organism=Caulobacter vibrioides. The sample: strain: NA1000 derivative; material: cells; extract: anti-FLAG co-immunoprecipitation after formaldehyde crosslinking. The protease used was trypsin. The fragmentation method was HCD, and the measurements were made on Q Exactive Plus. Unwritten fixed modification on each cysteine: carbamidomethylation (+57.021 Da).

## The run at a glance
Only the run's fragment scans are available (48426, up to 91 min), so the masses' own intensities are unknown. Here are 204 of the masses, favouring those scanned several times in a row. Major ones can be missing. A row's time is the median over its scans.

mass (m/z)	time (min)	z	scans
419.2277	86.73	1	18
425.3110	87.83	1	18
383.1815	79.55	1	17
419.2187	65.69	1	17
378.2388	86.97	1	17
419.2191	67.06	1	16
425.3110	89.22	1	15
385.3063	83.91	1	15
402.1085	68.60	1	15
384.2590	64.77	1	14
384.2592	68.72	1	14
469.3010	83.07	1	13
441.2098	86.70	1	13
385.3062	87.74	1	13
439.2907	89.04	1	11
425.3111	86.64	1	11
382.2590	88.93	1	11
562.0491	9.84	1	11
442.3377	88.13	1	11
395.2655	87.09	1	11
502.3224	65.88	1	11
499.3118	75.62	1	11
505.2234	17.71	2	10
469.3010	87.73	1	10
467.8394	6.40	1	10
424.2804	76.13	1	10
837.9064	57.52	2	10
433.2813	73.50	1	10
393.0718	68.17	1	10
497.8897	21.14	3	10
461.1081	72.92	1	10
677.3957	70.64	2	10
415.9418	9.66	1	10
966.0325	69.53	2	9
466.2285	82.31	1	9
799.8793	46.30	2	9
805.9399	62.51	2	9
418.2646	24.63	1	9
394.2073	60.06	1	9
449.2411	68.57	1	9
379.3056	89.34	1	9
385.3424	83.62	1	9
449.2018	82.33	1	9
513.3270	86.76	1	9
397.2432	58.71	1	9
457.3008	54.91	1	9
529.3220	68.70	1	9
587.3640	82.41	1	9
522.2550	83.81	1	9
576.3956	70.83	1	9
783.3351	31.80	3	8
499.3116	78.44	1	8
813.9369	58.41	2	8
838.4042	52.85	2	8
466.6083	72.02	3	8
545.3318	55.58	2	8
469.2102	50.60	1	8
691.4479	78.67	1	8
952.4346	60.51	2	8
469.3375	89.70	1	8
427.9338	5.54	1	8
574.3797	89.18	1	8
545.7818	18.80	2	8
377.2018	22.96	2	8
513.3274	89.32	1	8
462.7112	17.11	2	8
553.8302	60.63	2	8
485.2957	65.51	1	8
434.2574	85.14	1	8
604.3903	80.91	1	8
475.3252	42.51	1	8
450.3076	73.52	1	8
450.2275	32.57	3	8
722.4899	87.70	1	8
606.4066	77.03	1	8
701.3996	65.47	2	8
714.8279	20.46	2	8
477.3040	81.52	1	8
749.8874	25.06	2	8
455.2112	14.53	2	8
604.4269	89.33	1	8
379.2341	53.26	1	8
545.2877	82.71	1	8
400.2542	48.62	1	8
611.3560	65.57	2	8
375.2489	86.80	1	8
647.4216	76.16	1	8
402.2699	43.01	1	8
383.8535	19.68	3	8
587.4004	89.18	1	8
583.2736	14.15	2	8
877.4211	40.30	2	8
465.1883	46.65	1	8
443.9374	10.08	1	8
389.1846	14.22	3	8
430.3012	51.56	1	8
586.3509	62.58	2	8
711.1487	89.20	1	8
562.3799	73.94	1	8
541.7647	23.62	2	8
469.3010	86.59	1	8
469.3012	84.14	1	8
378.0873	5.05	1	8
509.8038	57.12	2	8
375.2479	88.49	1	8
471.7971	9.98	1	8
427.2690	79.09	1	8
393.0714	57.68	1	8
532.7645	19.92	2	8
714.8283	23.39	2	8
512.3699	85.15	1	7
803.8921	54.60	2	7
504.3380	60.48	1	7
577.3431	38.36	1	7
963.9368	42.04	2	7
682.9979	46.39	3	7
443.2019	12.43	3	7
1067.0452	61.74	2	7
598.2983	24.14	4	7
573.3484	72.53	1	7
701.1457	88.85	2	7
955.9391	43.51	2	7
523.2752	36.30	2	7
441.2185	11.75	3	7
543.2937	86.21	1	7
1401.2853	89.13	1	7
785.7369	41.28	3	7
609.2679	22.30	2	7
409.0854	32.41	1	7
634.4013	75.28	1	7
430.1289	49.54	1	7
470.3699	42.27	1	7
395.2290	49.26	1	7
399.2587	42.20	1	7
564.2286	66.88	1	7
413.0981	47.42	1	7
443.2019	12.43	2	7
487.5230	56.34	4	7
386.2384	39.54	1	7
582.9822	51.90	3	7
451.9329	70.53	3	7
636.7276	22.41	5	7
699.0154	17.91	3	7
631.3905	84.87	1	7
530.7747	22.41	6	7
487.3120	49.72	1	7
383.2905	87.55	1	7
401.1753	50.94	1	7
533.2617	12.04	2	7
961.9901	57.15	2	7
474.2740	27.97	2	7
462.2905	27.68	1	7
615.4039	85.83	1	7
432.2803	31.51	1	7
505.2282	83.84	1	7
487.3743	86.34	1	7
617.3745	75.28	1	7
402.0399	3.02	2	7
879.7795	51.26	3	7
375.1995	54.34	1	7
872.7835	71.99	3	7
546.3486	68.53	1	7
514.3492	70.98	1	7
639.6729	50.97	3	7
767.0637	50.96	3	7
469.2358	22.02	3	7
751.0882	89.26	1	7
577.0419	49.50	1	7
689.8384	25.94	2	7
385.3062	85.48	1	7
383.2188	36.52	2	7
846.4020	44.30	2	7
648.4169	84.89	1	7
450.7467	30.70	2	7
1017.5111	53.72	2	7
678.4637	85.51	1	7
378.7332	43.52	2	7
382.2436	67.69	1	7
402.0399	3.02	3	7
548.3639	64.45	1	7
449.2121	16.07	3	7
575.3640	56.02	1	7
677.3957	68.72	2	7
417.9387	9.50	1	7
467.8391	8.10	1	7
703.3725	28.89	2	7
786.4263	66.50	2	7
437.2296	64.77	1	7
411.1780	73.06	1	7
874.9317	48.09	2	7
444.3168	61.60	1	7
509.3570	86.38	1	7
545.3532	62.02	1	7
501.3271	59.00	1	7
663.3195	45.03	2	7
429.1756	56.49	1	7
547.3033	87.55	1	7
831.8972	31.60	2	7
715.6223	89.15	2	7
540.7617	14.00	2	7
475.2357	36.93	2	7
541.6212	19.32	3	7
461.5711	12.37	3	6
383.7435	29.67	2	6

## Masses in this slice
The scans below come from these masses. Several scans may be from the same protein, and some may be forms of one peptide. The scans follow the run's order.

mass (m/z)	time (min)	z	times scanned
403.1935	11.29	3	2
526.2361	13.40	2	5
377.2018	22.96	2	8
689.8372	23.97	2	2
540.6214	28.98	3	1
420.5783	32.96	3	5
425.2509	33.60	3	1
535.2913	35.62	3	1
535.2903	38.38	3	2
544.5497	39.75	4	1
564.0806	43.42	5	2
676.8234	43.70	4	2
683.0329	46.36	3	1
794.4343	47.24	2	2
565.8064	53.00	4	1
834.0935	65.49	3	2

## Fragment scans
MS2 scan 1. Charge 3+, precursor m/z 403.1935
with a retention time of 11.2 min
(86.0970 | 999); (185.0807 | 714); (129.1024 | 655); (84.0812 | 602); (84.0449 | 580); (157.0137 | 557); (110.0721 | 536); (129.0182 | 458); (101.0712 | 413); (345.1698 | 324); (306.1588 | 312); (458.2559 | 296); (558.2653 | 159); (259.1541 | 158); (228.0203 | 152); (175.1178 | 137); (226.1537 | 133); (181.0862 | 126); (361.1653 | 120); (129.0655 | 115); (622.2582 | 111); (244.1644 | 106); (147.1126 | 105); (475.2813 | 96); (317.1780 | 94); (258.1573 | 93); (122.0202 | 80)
Interpreted peaks: 84.0449 -> immonium Q-NH3; 86.0970 -> immonium L/I; 101.0712 -> immonium Q; 175.1178 -> y1; 258.1573 -> y2-CH4SO; 317.1780 -> a3; 345.1698 -> b3; 458.2559 -> b4; 558.2653 -> y5-CH4SO; 622.2582 -> y5
Best candidate: RGMIQGQDM(ox)R (0.55) / RGM(ox)IQGQDMR (0.30)
The peaks do not settle the modification site.

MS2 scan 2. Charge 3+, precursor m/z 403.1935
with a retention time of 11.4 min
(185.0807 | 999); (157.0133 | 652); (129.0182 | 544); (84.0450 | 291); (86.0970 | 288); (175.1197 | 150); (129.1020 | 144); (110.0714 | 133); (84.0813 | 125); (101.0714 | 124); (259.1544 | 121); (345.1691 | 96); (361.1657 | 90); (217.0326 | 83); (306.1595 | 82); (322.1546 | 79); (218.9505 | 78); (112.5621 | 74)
Interpreted peaks: 84.0450 -> immonium Q-NH3; 86.0970 -> immonium L/I; 101.0714 -> immonium Q; 175.1197 -> y1; 322.1546 -> y2; 345.1691 -> b3
Best candidate: RGMIQGQDM(ox)R (0.50) / RGM(ox)IQGQDMR (0.40)
The peaks do not settle the modification site.

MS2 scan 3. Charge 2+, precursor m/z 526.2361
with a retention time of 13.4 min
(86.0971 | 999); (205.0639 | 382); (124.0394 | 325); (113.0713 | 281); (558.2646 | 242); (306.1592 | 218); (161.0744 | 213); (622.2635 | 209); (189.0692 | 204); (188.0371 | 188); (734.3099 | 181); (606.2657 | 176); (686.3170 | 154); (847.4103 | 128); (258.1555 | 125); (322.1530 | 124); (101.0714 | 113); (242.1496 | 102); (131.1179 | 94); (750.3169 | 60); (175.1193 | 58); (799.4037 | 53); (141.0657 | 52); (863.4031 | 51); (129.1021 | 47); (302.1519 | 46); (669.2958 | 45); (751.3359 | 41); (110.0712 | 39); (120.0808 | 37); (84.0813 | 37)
Interpreted peaks: 86.0971 -> immonium L/I; 101.0714 -> immonium Q; 161.0744 -> a2; 175.1193 -> y1; 189.0692 -> b2; 258.1555 -> y2-CH4SO; 302.1519 -> b3; 322.1530 -> y2; 558.2646 -> y5-CH4SO; 622.2635 -> y5; 686.3170 -> y6-CH4SO; 750.3169 -> y6; 799.4037 -> y7-CH4SO; 863.4031 -> y7
Best candidate: GMIQGQDM(ox)R (0.90) / GM(ox)IQGQDMR (0.10)
The peaks do not settle the modification site.

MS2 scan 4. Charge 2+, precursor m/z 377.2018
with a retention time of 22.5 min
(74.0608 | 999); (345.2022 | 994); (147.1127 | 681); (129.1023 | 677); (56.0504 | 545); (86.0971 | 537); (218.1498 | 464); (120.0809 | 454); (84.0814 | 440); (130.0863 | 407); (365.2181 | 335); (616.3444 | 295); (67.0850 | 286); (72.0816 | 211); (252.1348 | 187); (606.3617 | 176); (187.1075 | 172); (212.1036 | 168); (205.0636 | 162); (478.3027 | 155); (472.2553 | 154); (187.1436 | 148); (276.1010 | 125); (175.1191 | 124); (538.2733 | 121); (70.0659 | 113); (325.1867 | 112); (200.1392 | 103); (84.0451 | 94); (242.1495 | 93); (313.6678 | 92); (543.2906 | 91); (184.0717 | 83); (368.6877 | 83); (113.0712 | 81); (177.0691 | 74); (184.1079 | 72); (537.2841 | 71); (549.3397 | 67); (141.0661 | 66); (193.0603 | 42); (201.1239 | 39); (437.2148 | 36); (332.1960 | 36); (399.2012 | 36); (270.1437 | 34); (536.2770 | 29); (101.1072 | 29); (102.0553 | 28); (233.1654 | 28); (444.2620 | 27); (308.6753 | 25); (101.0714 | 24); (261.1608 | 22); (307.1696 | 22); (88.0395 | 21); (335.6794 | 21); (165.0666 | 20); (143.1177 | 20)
Interpreted peaks: 84.0814 -> immonium K-NH3; 86.0971 -> immonium L/I; 101.1072 -> immonium K; 120.0809 -> immonium F; 129.1023 -> y1-H2O; 130.0863 -> y1-NH3; 141.0661 -> b2-CH4SO; 147.1127 -> y1; 177.0691 -> a2; 200.1392 -> y2-H2O; 201.1239 -> y2-NH3; 205.0636 -> b2; 212.1036 -> b3-CH4SO; 218.1498 -> y2; 242.1495 -> GAL internal; 276.1010 -> b3; 325.1867 -> b4-CH4SO; 332.1960 -> ALF internal; 345.2022 -> precursor-CH4SO 2+; 365.2181 -> y3; 368.6877 -> precursor-NH3 2+; 472.2553 -> b5-CH4SO; 478.3027 -> y4; 543.2906 -> b6-CH4SO; 549.3397 -> y5; 606.3617 -> y6
Best candidate: M(ox)GALFAK (0.99)

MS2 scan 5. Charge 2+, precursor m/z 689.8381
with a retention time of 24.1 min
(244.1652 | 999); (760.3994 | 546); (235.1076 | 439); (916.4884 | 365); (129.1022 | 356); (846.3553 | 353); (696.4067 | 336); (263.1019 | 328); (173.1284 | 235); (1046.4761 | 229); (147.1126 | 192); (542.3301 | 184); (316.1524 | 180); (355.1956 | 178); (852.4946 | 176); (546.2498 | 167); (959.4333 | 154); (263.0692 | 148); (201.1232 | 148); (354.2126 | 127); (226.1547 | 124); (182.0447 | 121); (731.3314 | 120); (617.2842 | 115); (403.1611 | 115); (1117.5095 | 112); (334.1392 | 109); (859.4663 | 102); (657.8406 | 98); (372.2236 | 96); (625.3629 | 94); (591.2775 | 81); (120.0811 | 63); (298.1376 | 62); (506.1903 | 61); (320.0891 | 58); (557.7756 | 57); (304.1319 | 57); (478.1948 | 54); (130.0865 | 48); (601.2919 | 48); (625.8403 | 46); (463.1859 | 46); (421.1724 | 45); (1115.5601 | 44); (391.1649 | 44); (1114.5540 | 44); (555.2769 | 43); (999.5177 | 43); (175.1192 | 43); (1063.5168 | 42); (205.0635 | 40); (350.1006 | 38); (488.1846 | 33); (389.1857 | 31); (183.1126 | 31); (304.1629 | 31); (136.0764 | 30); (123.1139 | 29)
Interpreted peaks: 129.1022 -> y1-H2O; 130.0865 -> y1-NH3; 147.1126 -> y1; 173.1284 -> a2; 183.1126 -> b2-H2O; 201.1232 -> b2; 205.0635 -> M(ox)G internal; 226.1547 -> y2-H2O; 244.1652 -> y2; 263.0692 -> DM(ox) internal; 298.1376 -> b3-H2O; 304.1319 -> M(ox)GV internal; 316.1524 -> b3; 320.0891 -> DM(ox)G internal; 350.1006 -> SDM(ox) internal; 354.2126 -> y3-H2O; 355.1956 -> y3-NH3; 372.2236 -> y3; 389.1857 -> AM(ox)GL internal; 463.1859 -> b4; 542.3301 -> y5; 555.2769 -> b6-CH4SO; 625.3629 -> y6-CH4SO; 657.8406 -> precursor-CH4SO 2+; 696.4067 -> y7-CH4SO; 760.3994 -> y7; 852.4946 -> y9-CH4SO; 859.4663 -> y8; 916.4884 -> y9; 1063.5168 -> y10; 1114.5540 -> y11-CH4SO; 1115.5601 -> y11-CH4SO iso1; 1117.5095 -> b11-H2O
Best candidate: LSDM(ox)GVAM(ox)GLQPK (0.99)

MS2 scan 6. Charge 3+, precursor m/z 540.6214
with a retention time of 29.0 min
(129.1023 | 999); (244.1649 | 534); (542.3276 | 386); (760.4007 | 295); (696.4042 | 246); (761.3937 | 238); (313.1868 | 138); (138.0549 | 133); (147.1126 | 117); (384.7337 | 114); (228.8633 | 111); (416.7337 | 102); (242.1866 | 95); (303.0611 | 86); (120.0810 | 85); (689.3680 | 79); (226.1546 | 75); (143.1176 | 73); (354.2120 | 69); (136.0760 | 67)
Compared with scan 5, this peptide measures about 241.18 Da heavier. Recurring here: scan 5's y1, y2, y5 and y7.
Interpreted peaks: 129.1023 -> y1-H2O; 147.1126 -> y1; 226.1546 -> y2-H2O; 242.1866 -> b2; 244.1649 -> y2; 354.2120 -> y3-H2O; 542.3276 -> y5; 689.3680 -> y6; 696.4042 -> y7-CH4SO; 760.4007 -> y7; 761.3937 -> b7
Best candidate: LKLSDM(ox)GVAM(ox)GLQPK (0.99)

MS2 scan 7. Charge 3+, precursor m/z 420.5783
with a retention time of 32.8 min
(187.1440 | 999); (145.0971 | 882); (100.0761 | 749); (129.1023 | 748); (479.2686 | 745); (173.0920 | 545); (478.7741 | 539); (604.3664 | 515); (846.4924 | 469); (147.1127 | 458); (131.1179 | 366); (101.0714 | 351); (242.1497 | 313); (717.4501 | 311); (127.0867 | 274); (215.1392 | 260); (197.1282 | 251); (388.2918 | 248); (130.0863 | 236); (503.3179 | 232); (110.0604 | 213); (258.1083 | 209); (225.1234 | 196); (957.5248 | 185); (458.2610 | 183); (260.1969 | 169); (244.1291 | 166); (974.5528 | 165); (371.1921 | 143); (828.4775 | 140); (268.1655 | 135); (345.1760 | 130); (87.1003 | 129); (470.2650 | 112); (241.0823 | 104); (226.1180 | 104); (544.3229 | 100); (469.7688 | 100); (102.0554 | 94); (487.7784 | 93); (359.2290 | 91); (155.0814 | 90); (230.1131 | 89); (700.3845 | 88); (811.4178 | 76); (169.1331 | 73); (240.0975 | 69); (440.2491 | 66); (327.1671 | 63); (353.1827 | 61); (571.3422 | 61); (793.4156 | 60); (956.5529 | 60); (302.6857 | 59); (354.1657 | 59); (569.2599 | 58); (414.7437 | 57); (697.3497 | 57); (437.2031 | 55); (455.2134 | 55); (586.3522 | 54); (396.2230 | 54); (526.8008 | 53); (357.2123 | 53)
Interpreted peaks: 101.0714 -> immonium Q; 102.0554 -> immonium E; 129.1023 -> y1-H2O; 130.0863 -> y1-NH3; 145.0971 -> a2; 147.1127 -> y1; 155.0814 -> b2-H2O; 173.0920 -> b2; 187.1440 -> TI-CO internal; 197.1282 -> TI-H2O internal; 215.1392 -> TI internal; 230.1131 -> QE-CO internal; 240.0975 -> QE-H2O internal; 242.1497 -> IQ internal; 244.1291 -> DK internal; 258.1083 -> QE internal; 260.1969 -> y2; 268.1655 -> b3-H2O; 302.6857 -> y5 2+; 327.1671 -> TDK-H2O internal; 345.1760 -> TDK internal; 353.1827 -> IQE-H2O internal; 357.2123 -> DKI internal; 359.2290 -> y6 2+; 371.1921 -> IQE internal; 388.2918 -> y3; 396.2230 -> b4-H2O; 414.7437 -> y7-H2O 2+; 458.2610 -> LTDK internal; 478.7741 -> y8-H2O 2+; 479.2686 -> y8-NH3 2+; 487.7784 -> y8 2+; 503.3179 -> y4; 544.3229 -> y9 2+; 586.3522 -> y5-H2O; 604.3664 -> y5; 717.4501 -> y6; 828.4775 -> y7-H2O; 846.4924 -> y7; 957.5248 -> y8-NH3; 974.5528 -> y8
Best candidate: ATIQELTDKIK (0.99)

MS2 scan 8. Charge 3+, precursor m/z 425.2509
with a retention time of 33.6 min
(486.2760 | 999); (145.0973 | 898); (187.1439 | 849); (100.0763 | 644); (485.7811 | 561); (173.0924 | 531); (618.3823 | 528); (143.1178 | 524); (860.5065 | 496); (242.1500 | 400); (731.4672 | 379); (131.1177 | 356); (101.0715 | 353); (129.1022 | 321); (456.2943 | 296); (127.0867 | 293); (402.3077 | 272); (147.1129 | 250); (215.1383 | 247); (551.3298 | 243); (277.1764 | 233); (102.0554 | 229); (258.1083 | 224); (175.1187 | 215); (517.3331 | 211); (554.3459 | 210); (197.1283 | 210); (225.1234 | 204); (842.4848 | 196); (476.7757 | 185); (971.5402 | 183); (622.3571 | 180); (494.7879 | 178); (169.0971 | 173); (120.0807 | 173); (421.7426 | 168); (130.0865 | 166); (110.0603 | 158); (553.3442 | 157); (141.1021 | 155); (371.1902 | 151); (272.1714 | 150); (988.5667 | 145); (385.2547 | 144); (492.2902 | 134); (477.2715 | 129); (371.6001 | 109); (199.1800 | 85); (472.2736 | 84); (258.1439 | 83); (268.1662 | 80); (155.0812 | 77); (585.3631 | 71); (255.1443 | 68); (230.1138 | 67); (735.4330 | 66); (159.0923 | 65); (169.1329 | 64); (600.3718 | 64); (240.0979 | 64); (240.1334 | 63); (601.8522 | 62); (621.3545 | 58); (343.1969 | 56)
Against scan 7, the neutral mass is about 14.02 Da heavier. The peaks in common include that scan's b2 and y1. Moved by the same mass: scan 7's y3 to 402.3077, y4 to 517.3331, y5 to 618.3823, y6 to 731.4672, y7 to 860.5065.
Interpreted peaks: 101.0715 -> immonium Q; 102.0554 -> immonium E; 129.1022 -> y1-H2O; 130.0865 -> y1-NH3; 145.0973 -> a2; 147.1129 -> y1; 155.0812 -> b2-H2O; 173.0924 -> b2; 187.1439 -> TI-CO internal; 197.1283 -> TI-H2O internal; 215.1383 -> TI internal; 230.1138 -> QE-CO internal; 240.0979 -> QE-H2O internal; 242.1500 -> IQ internal; 258.1083 -> QE internal; 258.1439 -> DK(me) internal; 268.1662 -> b3-H2O; 343.1969 -> TIQ internal; 371.1902 -> IQE internal; 402.3077 -> y3; 472.2736 -> LTDK(me) internal; 485.7811 -> y8-H2O 2+; 486.2760 -> y8-NH3 2+; 494.7879 -> y8 2+; 517.3331 -> y4; 551.3298 -> y9 2+; 600.3718 -> y5-H2O; 601.8522 -> y10 2+; 618.3823 -> y5; 731.4672 -> y6; 860.5065 -> y7; 971.5402 -> y8-NH3; 988.5667 -> y8
Best candidate: ATIQELTDK(me)IK (0.85)

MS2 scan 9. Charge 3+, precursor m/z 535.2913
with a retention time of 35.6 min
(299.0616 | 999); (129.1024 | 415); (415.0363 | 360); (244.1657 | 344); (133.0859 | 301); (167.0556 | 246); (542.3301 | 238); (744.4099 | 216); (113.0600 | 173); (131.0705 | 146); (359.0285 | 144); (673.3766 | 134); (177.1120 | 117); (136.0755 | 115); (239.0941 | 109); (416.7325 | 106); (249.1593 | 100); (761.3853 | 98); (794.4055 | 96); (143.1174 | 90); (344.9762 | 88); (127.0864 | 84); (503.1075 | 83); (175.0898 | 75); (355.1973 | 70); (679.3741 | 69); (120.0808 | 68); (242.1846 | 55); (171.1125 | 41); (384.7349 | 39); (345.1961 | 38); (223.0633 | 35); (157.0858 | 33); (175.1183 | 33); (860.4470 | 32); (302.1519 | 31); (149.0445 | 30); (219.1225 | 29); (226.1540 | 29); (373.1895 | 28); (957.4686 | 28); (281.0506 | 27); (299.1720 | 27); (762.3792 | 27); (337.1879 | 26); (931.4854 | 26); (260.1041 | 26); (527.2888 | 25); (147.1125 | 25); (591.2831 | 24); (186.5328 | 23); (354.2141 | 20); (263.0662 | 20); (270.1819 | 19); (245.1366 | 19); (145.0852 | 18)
Compared with scan 6, this peptide measures about 15.99 Da lighter. Recurring here: that scan's b2, b7, y1, y2 and y5. Moved by the same mass: scan 6's y6 to 673.3766, y7 to 744.4099.
Interpreted peaks: 129.1024 -> y1-H2O; 147.1125 -> y1; 226.1540 -> y2-H2O; 242.1846 -> b2; 244.1657 -> y2; 260.1041 -> AMG internal; 299.1720 -> GLQ internal; 302.1519 -> VAM internal; 337.1879 -> y6 2+; 354.2141 -> y3-H2O; 355.1973 -> y3-NH3; 373.1895 -> AMGL internal; 542.3301 -> y5; 673.3766 -> y6; 744.4099 -> y7; 761.3853 -> b7; 860.4470 -> b8; 931.4854 -> b9
Best candidate: LKLSDM(ox)GVAMGLQPK (0.99)

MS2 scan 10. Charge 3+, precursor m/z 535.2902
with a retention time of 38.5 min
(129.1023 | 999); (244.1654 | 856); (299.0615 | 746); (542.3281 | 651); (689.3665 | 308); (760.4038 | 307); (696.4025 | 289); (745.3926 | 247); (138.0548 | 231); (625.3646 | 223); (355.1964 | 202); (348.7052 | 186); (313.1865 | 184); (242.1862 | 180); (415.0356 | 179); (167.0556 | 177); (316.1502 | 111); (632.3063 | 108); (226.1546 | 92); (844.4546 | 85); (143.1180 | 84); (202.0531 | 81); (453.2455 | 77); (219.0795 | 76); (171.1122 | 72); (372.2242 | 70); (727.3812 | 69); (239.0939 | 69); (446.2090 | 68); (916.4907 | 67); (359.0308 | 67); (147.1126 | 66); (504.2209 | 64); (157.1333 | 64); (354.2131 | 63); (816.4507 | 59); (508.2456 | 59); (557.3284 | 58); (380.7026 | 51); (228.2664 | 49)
The same precursor as scan 9, but 3 min later. A modification may sit on another residue here, which would move the fragments between the two sites. Recurring here: that scan's b2, y1, y2 and y5.
Interpreted peaks: 129.1023 -> y1-H2O; 143.1180 -> VA-CO internal; 147.1126 -> y1; 171.1122 -> VA internal; 219.0795 -> AM(ox) internal; 226.1546 -> y2-H2O; 242.1862 -> b2; 244.1654 -> y2; 316.1502 -> LSD internal; 348.7052 -> y7-CH4SO 2+; 354.2131 -> y3-H2O; 355.1964 -> y3-NH3; 372.2242 -> y3; 380.7026 -> y7 2+; 446.2090 -> M(ox)GLQ internal; 542.3281 -> y5; 557.3284 -> b5; 625.3646 -> y6-CH4SO; 689.3665 -> y6; 696.4025 -> y7-CH4SO; 727.3812 -> b7-H2O; 745.3926 -> b7; 760.4038 -> y7; 844.4546 -> b8; 916.4907 -> y9
Best candidate: LKLSDMGVAM(ox)GLQPK (0.99)

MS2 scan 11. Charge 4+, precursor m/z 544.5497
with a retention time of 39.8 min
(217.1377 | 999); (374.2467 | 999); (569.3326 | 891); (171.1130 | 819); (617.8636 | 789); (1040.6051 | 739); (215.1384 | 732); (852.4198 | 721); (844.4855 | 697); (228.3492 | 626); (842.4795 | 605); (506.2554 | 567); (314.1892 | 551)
Interpreted peaks: 171.1130 -> LG internal; 215.1384 -> a2; 569.3326 -> b5; 617.8636 -> y11 2+; 844.4855 -> y7; 852.4198 -> b8-H2O; 1040.6051 -> y9
Best candidate: EILGREDGAPPPVDLALERK (0.60)

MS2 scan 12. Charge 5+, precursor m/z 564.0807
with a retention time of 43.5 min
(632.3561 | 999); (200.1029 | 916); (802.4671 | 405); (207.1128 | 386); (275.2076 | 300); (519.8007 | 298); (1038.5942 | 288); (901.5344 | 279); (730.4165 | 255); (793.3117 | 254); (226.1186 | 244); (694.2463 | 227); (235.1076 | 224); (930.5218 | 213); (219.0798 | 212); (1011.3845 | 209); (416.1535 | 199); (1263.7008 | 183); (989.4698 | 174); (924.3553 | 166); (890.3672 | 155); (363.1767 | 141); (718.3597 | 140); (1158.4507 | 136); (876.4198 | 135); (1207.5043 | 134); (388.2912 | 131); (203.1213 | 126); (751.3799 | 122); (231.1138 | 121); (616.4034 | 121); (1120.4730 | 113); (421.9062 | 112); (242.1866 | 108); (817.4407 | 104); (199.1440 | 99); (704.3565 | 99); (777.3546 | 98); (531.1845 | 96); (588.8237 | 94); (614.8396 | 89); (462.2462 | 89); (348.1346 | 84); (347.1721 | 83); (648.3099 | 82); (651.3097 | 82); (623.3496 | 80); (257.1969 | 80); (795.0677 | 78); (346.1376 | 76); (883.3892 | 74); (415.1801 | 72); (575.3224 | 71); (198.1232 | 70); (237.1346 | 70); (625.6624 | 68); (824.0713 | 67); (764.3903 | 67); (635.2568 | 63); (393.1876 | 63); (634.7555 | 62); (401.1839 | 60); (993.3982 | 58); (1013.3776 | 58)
Interpreted peaks: 198.1232 -> PQ-CO internal; 200.1029 -> b2; 203.1213 -> MV-CO internal; 207.1128 -> FS-CO internal; 219.0798 -> SM internal; 226.1186 -> PQ internal; 231.1138 -> MV internal; 235.1076 -> FS internal; 237.1346 -> HV internal; 242.1866 -> IK internal; 257.1969 -> y2-H2O; 275.2076 -> y2; 347.1721 -> b3; 363.1767 -> PQH internal; 388.2912 -> y3; 415.1801 -> VADE internal; 416.1535 -> YDH internal; 421.9062 -> y11 3+; 462.2462 -> VPQH internal; 519.8007 -> y9 2+; 531.1845 -> DHYD internal; 575.3224 -> y10-NH3 2+; 616.4034 -> y5; 623.3496 -> y11-H2O 2+; 625.6624 -> y16 3+; 632.3561 -> y11 2+; 648.3099 -> PQHVAD internal; 718.3597 -> y18 3+; 730.4165 -> y13 2+; 751.3799 -> y19 3+; 795.0677 -> y20 3+; 802.4671 -> y7; 824.0713 -> y21 3+; 901.5344 -> y8; 1038.5942 -> y9; 1263.7008 -> y11
Best candidate: AQFSMVYDHYDPVPQHVADEVIKK (0.99)

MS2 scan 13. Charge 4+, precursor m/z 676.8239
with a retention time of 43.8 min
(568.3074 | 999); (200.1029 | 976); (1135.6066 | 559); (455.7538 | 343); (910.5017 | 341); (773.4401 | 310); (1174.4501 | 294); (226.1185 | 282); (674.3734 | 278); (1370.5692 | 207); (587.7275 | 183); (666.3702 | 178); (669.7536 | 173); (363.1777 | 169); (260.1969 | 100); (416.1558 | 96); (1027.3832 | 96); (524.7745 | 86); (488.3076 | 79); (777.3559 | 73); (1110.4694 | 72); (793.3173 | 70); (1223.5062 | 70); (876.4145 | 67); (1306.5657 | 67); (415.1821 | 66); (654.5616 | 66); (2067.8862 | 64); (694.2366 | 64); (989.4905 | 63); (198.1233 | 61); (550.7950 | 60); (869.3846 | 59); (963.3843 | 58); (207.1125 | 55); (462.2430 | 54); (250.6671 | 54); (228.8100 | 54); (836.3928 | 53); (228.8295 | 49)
Interpreted peaks: 198.1233 -> PQ-CO internal; 200.1029 -> b2; 226.1185 -> PQ internal; 260.1969 -> y2; 363.1777 -> PQH internal; 415.1821 -> VADE internal; 416.1558 -> YDH internal; 455.7538 -> y8 2+; 462.2430 -> VPQH internal; 488.3076 -> y4; 568.3074 -> y10 2+; 666.3702 -> y12 2+; 674.3734 -> y6; 773.4401 -> y7; 910.5017 -> y8; 1135.6066 -> y10
Best candidate: AQFSM(ox)VYDHYDPVPQHVADEVIK (0.90)

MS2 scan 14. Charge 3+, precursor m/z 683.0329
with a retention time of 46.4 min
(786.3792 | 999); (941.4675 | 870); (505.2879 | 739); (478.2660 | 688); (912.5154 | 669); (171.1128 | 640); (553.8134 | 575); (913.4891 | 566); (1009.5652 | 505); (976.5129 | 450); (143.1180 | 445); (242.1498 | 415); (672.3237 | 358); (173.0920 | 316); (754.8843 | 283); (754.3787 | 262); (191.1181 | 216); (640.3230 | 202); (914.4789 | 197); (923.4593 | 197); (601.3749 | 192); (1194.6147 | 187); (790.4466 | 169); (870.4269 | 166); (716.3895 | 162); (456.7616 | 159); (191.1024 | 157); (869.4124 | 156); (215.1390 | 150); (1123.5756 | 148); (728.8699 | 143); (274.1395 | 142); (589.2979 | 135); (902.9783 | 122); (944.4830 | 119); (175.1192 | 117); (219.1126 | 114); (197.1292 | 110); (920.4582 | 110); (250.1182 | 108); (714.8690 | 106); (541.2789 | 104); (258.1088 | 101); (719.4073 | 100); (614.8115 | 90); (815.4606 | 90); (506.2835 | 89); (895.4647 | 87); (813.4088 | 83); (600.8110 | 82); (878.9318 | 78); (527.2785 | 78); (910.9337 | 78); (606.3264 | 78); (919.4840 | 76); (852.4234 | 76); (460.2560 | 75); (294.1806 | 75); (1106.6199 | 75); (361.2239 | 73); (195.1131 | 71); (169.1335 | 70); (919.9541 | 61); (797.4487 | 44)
Interpreted peaks: 175.1192 -> y1; 215.1390 -> a2; 294.1806 -> PPV internal; 456.7616 -> y8 2+; 505.2879 -> y9 2+; 553.8134 -> y10 2+; 716.3895 -> y6; 797.4487 -> y7-H2O; 813.4088 -> b7; 815.4606 -> y7; 852.4234 -> b8-H2O; 870.4269 -> b8; 902.9783 -> y17 2+; 912.5154 -> y8; 923.4593 -> b9-H2O; 941.4675 -> b9; 1009.5652 -> y9; 1106.6199 -> y10
Best candidate: EILGREDGAPPPVDLALER (0.99)

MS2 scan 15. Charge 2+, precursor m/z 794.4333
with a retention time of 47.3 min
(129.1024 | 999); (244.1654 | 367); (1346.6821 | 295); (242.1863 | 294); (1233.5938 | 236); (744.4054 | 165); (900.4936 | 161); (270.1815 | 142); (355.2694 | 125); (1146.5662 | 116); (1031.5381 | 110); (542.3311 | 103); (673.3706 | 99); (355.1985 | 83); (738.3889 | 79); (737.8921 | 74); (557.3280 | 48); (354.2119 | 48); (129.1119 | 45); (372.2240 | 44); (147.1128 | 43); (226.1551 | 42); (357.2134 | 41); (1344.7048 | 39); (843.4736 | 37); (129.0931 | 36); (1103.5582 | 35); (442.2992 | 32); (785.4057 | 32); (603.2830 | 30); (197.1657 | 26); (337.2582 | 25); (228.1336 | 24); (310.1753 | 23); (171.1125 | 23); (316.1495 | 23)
Compared with scan 10, this peptide measures about 16.00 Da lighter. The peaks in common include that scan's b2, b5, y1, y2, y3 and y5. Moved by the same mass: that scan's y6 to 673.3706, y7 to 744.4054, y9 to 900.4936.
Interpreted peaks: 129.1024 -> y1-H2O; 147.1128 -> y1; 171.1125 -> VA internal; 226.1551 -> y2-H2O; 228.1336 -> GVA internal; 242.1863 -> b2; 244.1654 -> y2; 316.1495 -> LSD internal; 337.2582 -> b3-H2O; 354.2119 -> y3-H2O; 355.1985 -> y3-NH3; 355.2694 -> b3; 372.2240 -> y3; 442.2992 -> b4; 542.3311 -> y5; 557.3280 -> b5; 673.3706 -> y6; 737.8921 -> y14 2+; 738.3889 -> y14 2+ iso1; 744.4054 -> y7; 843.4736 -> y8; 900.4936 -> y9; 1031.5381 -> y10; 1103.5582 -> b11; 1146.5662 -> y11; 1233.5938 -> y12; 1344.7048 -> b13; 1346.6821 -> y13
Best candidate: LKLSDMGVAMGLQPK (0.99)

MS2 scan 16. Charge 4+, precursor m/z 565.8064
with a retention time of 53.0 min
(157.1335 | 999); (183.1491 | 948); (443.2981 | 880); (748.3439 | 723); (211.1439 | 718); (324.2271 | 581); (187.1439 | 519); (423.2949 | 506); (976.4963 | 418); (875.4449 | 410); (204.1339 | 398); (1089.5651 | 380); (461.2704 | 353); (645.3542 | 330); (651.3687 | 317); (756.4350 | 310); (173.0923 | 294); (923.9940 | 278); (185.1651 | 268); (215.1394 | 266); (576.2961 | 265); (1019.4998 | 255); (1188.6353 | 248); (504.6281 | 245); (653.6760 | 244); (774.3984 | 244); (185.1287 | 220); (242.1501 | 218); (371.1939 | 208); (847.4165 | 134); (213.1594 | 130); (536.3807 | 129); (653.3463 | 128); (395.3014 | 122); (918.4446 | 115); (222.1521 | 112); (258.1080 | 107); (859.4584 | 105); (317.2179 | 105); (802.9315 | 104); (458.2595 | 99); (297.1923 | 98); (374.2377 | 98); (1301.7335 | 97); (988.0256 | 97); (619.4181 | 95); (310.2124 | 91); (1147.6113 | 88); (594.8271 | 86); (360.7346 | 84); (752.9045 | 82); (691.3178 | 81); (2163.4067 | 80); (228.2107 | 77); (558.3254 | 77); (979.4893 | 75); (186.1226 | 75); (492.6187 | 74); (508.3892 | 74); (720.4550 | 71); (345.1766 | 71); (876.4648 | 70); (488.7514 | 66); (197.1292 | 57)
Compared with scan 7, the neutral mass is about 1000.48 Da heavier. Recurring here: that scan's b2. Moved by the same mass, divided by the ion's charge: scan 7's y1 to 1147.6113 (y12 here), y5 2+ to 802.9315 (y16 2+ here), y6 2+ to 859.4584 (y17 2+ here), y8 2+ to 988.0256 (y19 2+ here).
Interpreted peaks: 173.0923 -> b2; 186.1226 -> y2-H2O; 204.1339 -> y2; 317.2179 -> y3; 345.1766 -> TDK internal; 371.1939 -> IQE internal; 374.2377 -> y4; 458.2595 -> LTDK internal; 461.2704 -> y5; 576.2961 -> y6; 691.3178 -> y7; 748.3439 -> y8; 802.9315 -> y16 2+; 847.4165 -> y9; 859.4584 -> y17 2+; 918.4446 -> y10; 923.9940 -> y18 2+; 979.4893 -> y19-NH3 2+; 988.0256 -> y19 2+; 1019.4998 -> y11; 1147.6113 -> y12
Best candidate: ATIQELTDKIKTAVGDDSGLGK (0.99)
Probable second peptide in the scan: AIPILVLTTESDPAKK [z=3] - 185.1287 -> b2; 443.2981 -> y4; 558.3254 -> y5; 645.3542 -> y6; 774.3984 -> y7; 875.4449 -> y8; 976.4963 -> y9; 1301.7335 -> y12

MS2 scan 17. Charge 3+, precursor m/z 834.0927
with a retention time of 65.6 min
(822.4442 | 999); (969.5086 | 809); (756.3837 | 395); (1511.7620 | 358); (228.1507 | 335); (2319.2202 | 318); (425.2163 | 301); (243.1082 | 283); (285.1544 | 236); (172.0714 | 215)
Interpreted peaks: 172.0714 -> b2; 243.1082 -> b3; 285.1544 -> VNA internal; 425.2163 -> b5-H2O; 756.3837 -> y13 2+; 822.4442 -> y7; 969.5086 -> y8; 1511.7620 -> y13
Best candidate: GNATVVNAYVPLANM(ox)FGYVNTLR (0.60)

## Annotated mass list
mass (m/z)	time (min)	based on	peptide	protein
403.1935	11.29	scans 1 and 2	RGMIQGQDM(ox)R (site uncertain)	fusA
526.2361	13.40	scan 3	GMIQGQDM(ox)R (site uncertain)	fusA
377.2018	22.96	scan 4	M(ox)GALFAK	Nonspecific lipid-transfer protein (A0A0H3CBU0)
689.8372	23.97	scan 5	LSDM(ox)GVAM(ox)GLQPK	Nonspecific lipid-transfer protein (A0A0H3CBU0)
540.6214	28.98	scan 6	LKLSDM(ox)GVAM(ox)GLQPK	Nonspecific lipid-transfer protein (A0A0H3CBU0)
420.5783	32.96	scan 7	ATIQELTDKIK	Nonspecific lipid-transfer protein (A0A0H3CBU0)
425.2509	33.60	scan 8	ATIQELTDK(me)IK	Nonspecific lipid-transfer protein (A0A0H3CBU0)
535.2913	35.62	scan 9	LKLSDM(ox)GVAMGLQPK	Nonspecific lipid-transfer protein (A0A0H3CBU0)
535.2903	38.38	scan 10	LKLSDMGVAM(ox)GLQPK	Nonspecific lipid-transfer protein (A0A0H3CBU0)
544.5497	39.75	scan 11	EILGREDGAPPPVDLALERK (uncertain)	purL, if the peptide is right
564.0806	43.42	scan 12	AQFSMVYDHYDPVPQHVADEVIKK	fusA
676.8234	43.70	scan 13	AQFSM(ox)VYDHYDPVPQHVADEVIK	fusA
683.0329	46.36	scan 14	EILGREDGAPPPVDLALER	purL
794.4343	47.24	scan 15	LKLSDMGVAMGLQPK	Nonspecific lipid-transfer protein (A0A0H3CBU0)
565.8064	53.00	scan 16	ATIQELTDKIKTAVGDDSGLGK	Nonspecific lipid-transfer protein (A0A0H3CBU0)
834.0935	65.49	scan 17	GNATVVNAYVPLANM(ox)FGYVNTLR (uncertain)	fusA, if the peptide is right

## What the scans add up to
- Scans 1, 2, 3, 12 and 13: 4 peptides of Elongation factor G (fusA, B8H414). These scans cover residues 628-637 and 667-690 of its 692 residues. Scan 17 may belong here too.
- Scans 4, 5, 6, 7, 8, 9, 10, 15 and 16: 5 peptides of Nonspecific lipid-transfer protein (CCNA_02337, A0A0H3CBU0). These scans cover residues 2-23 and 79-100 of its 102 residues.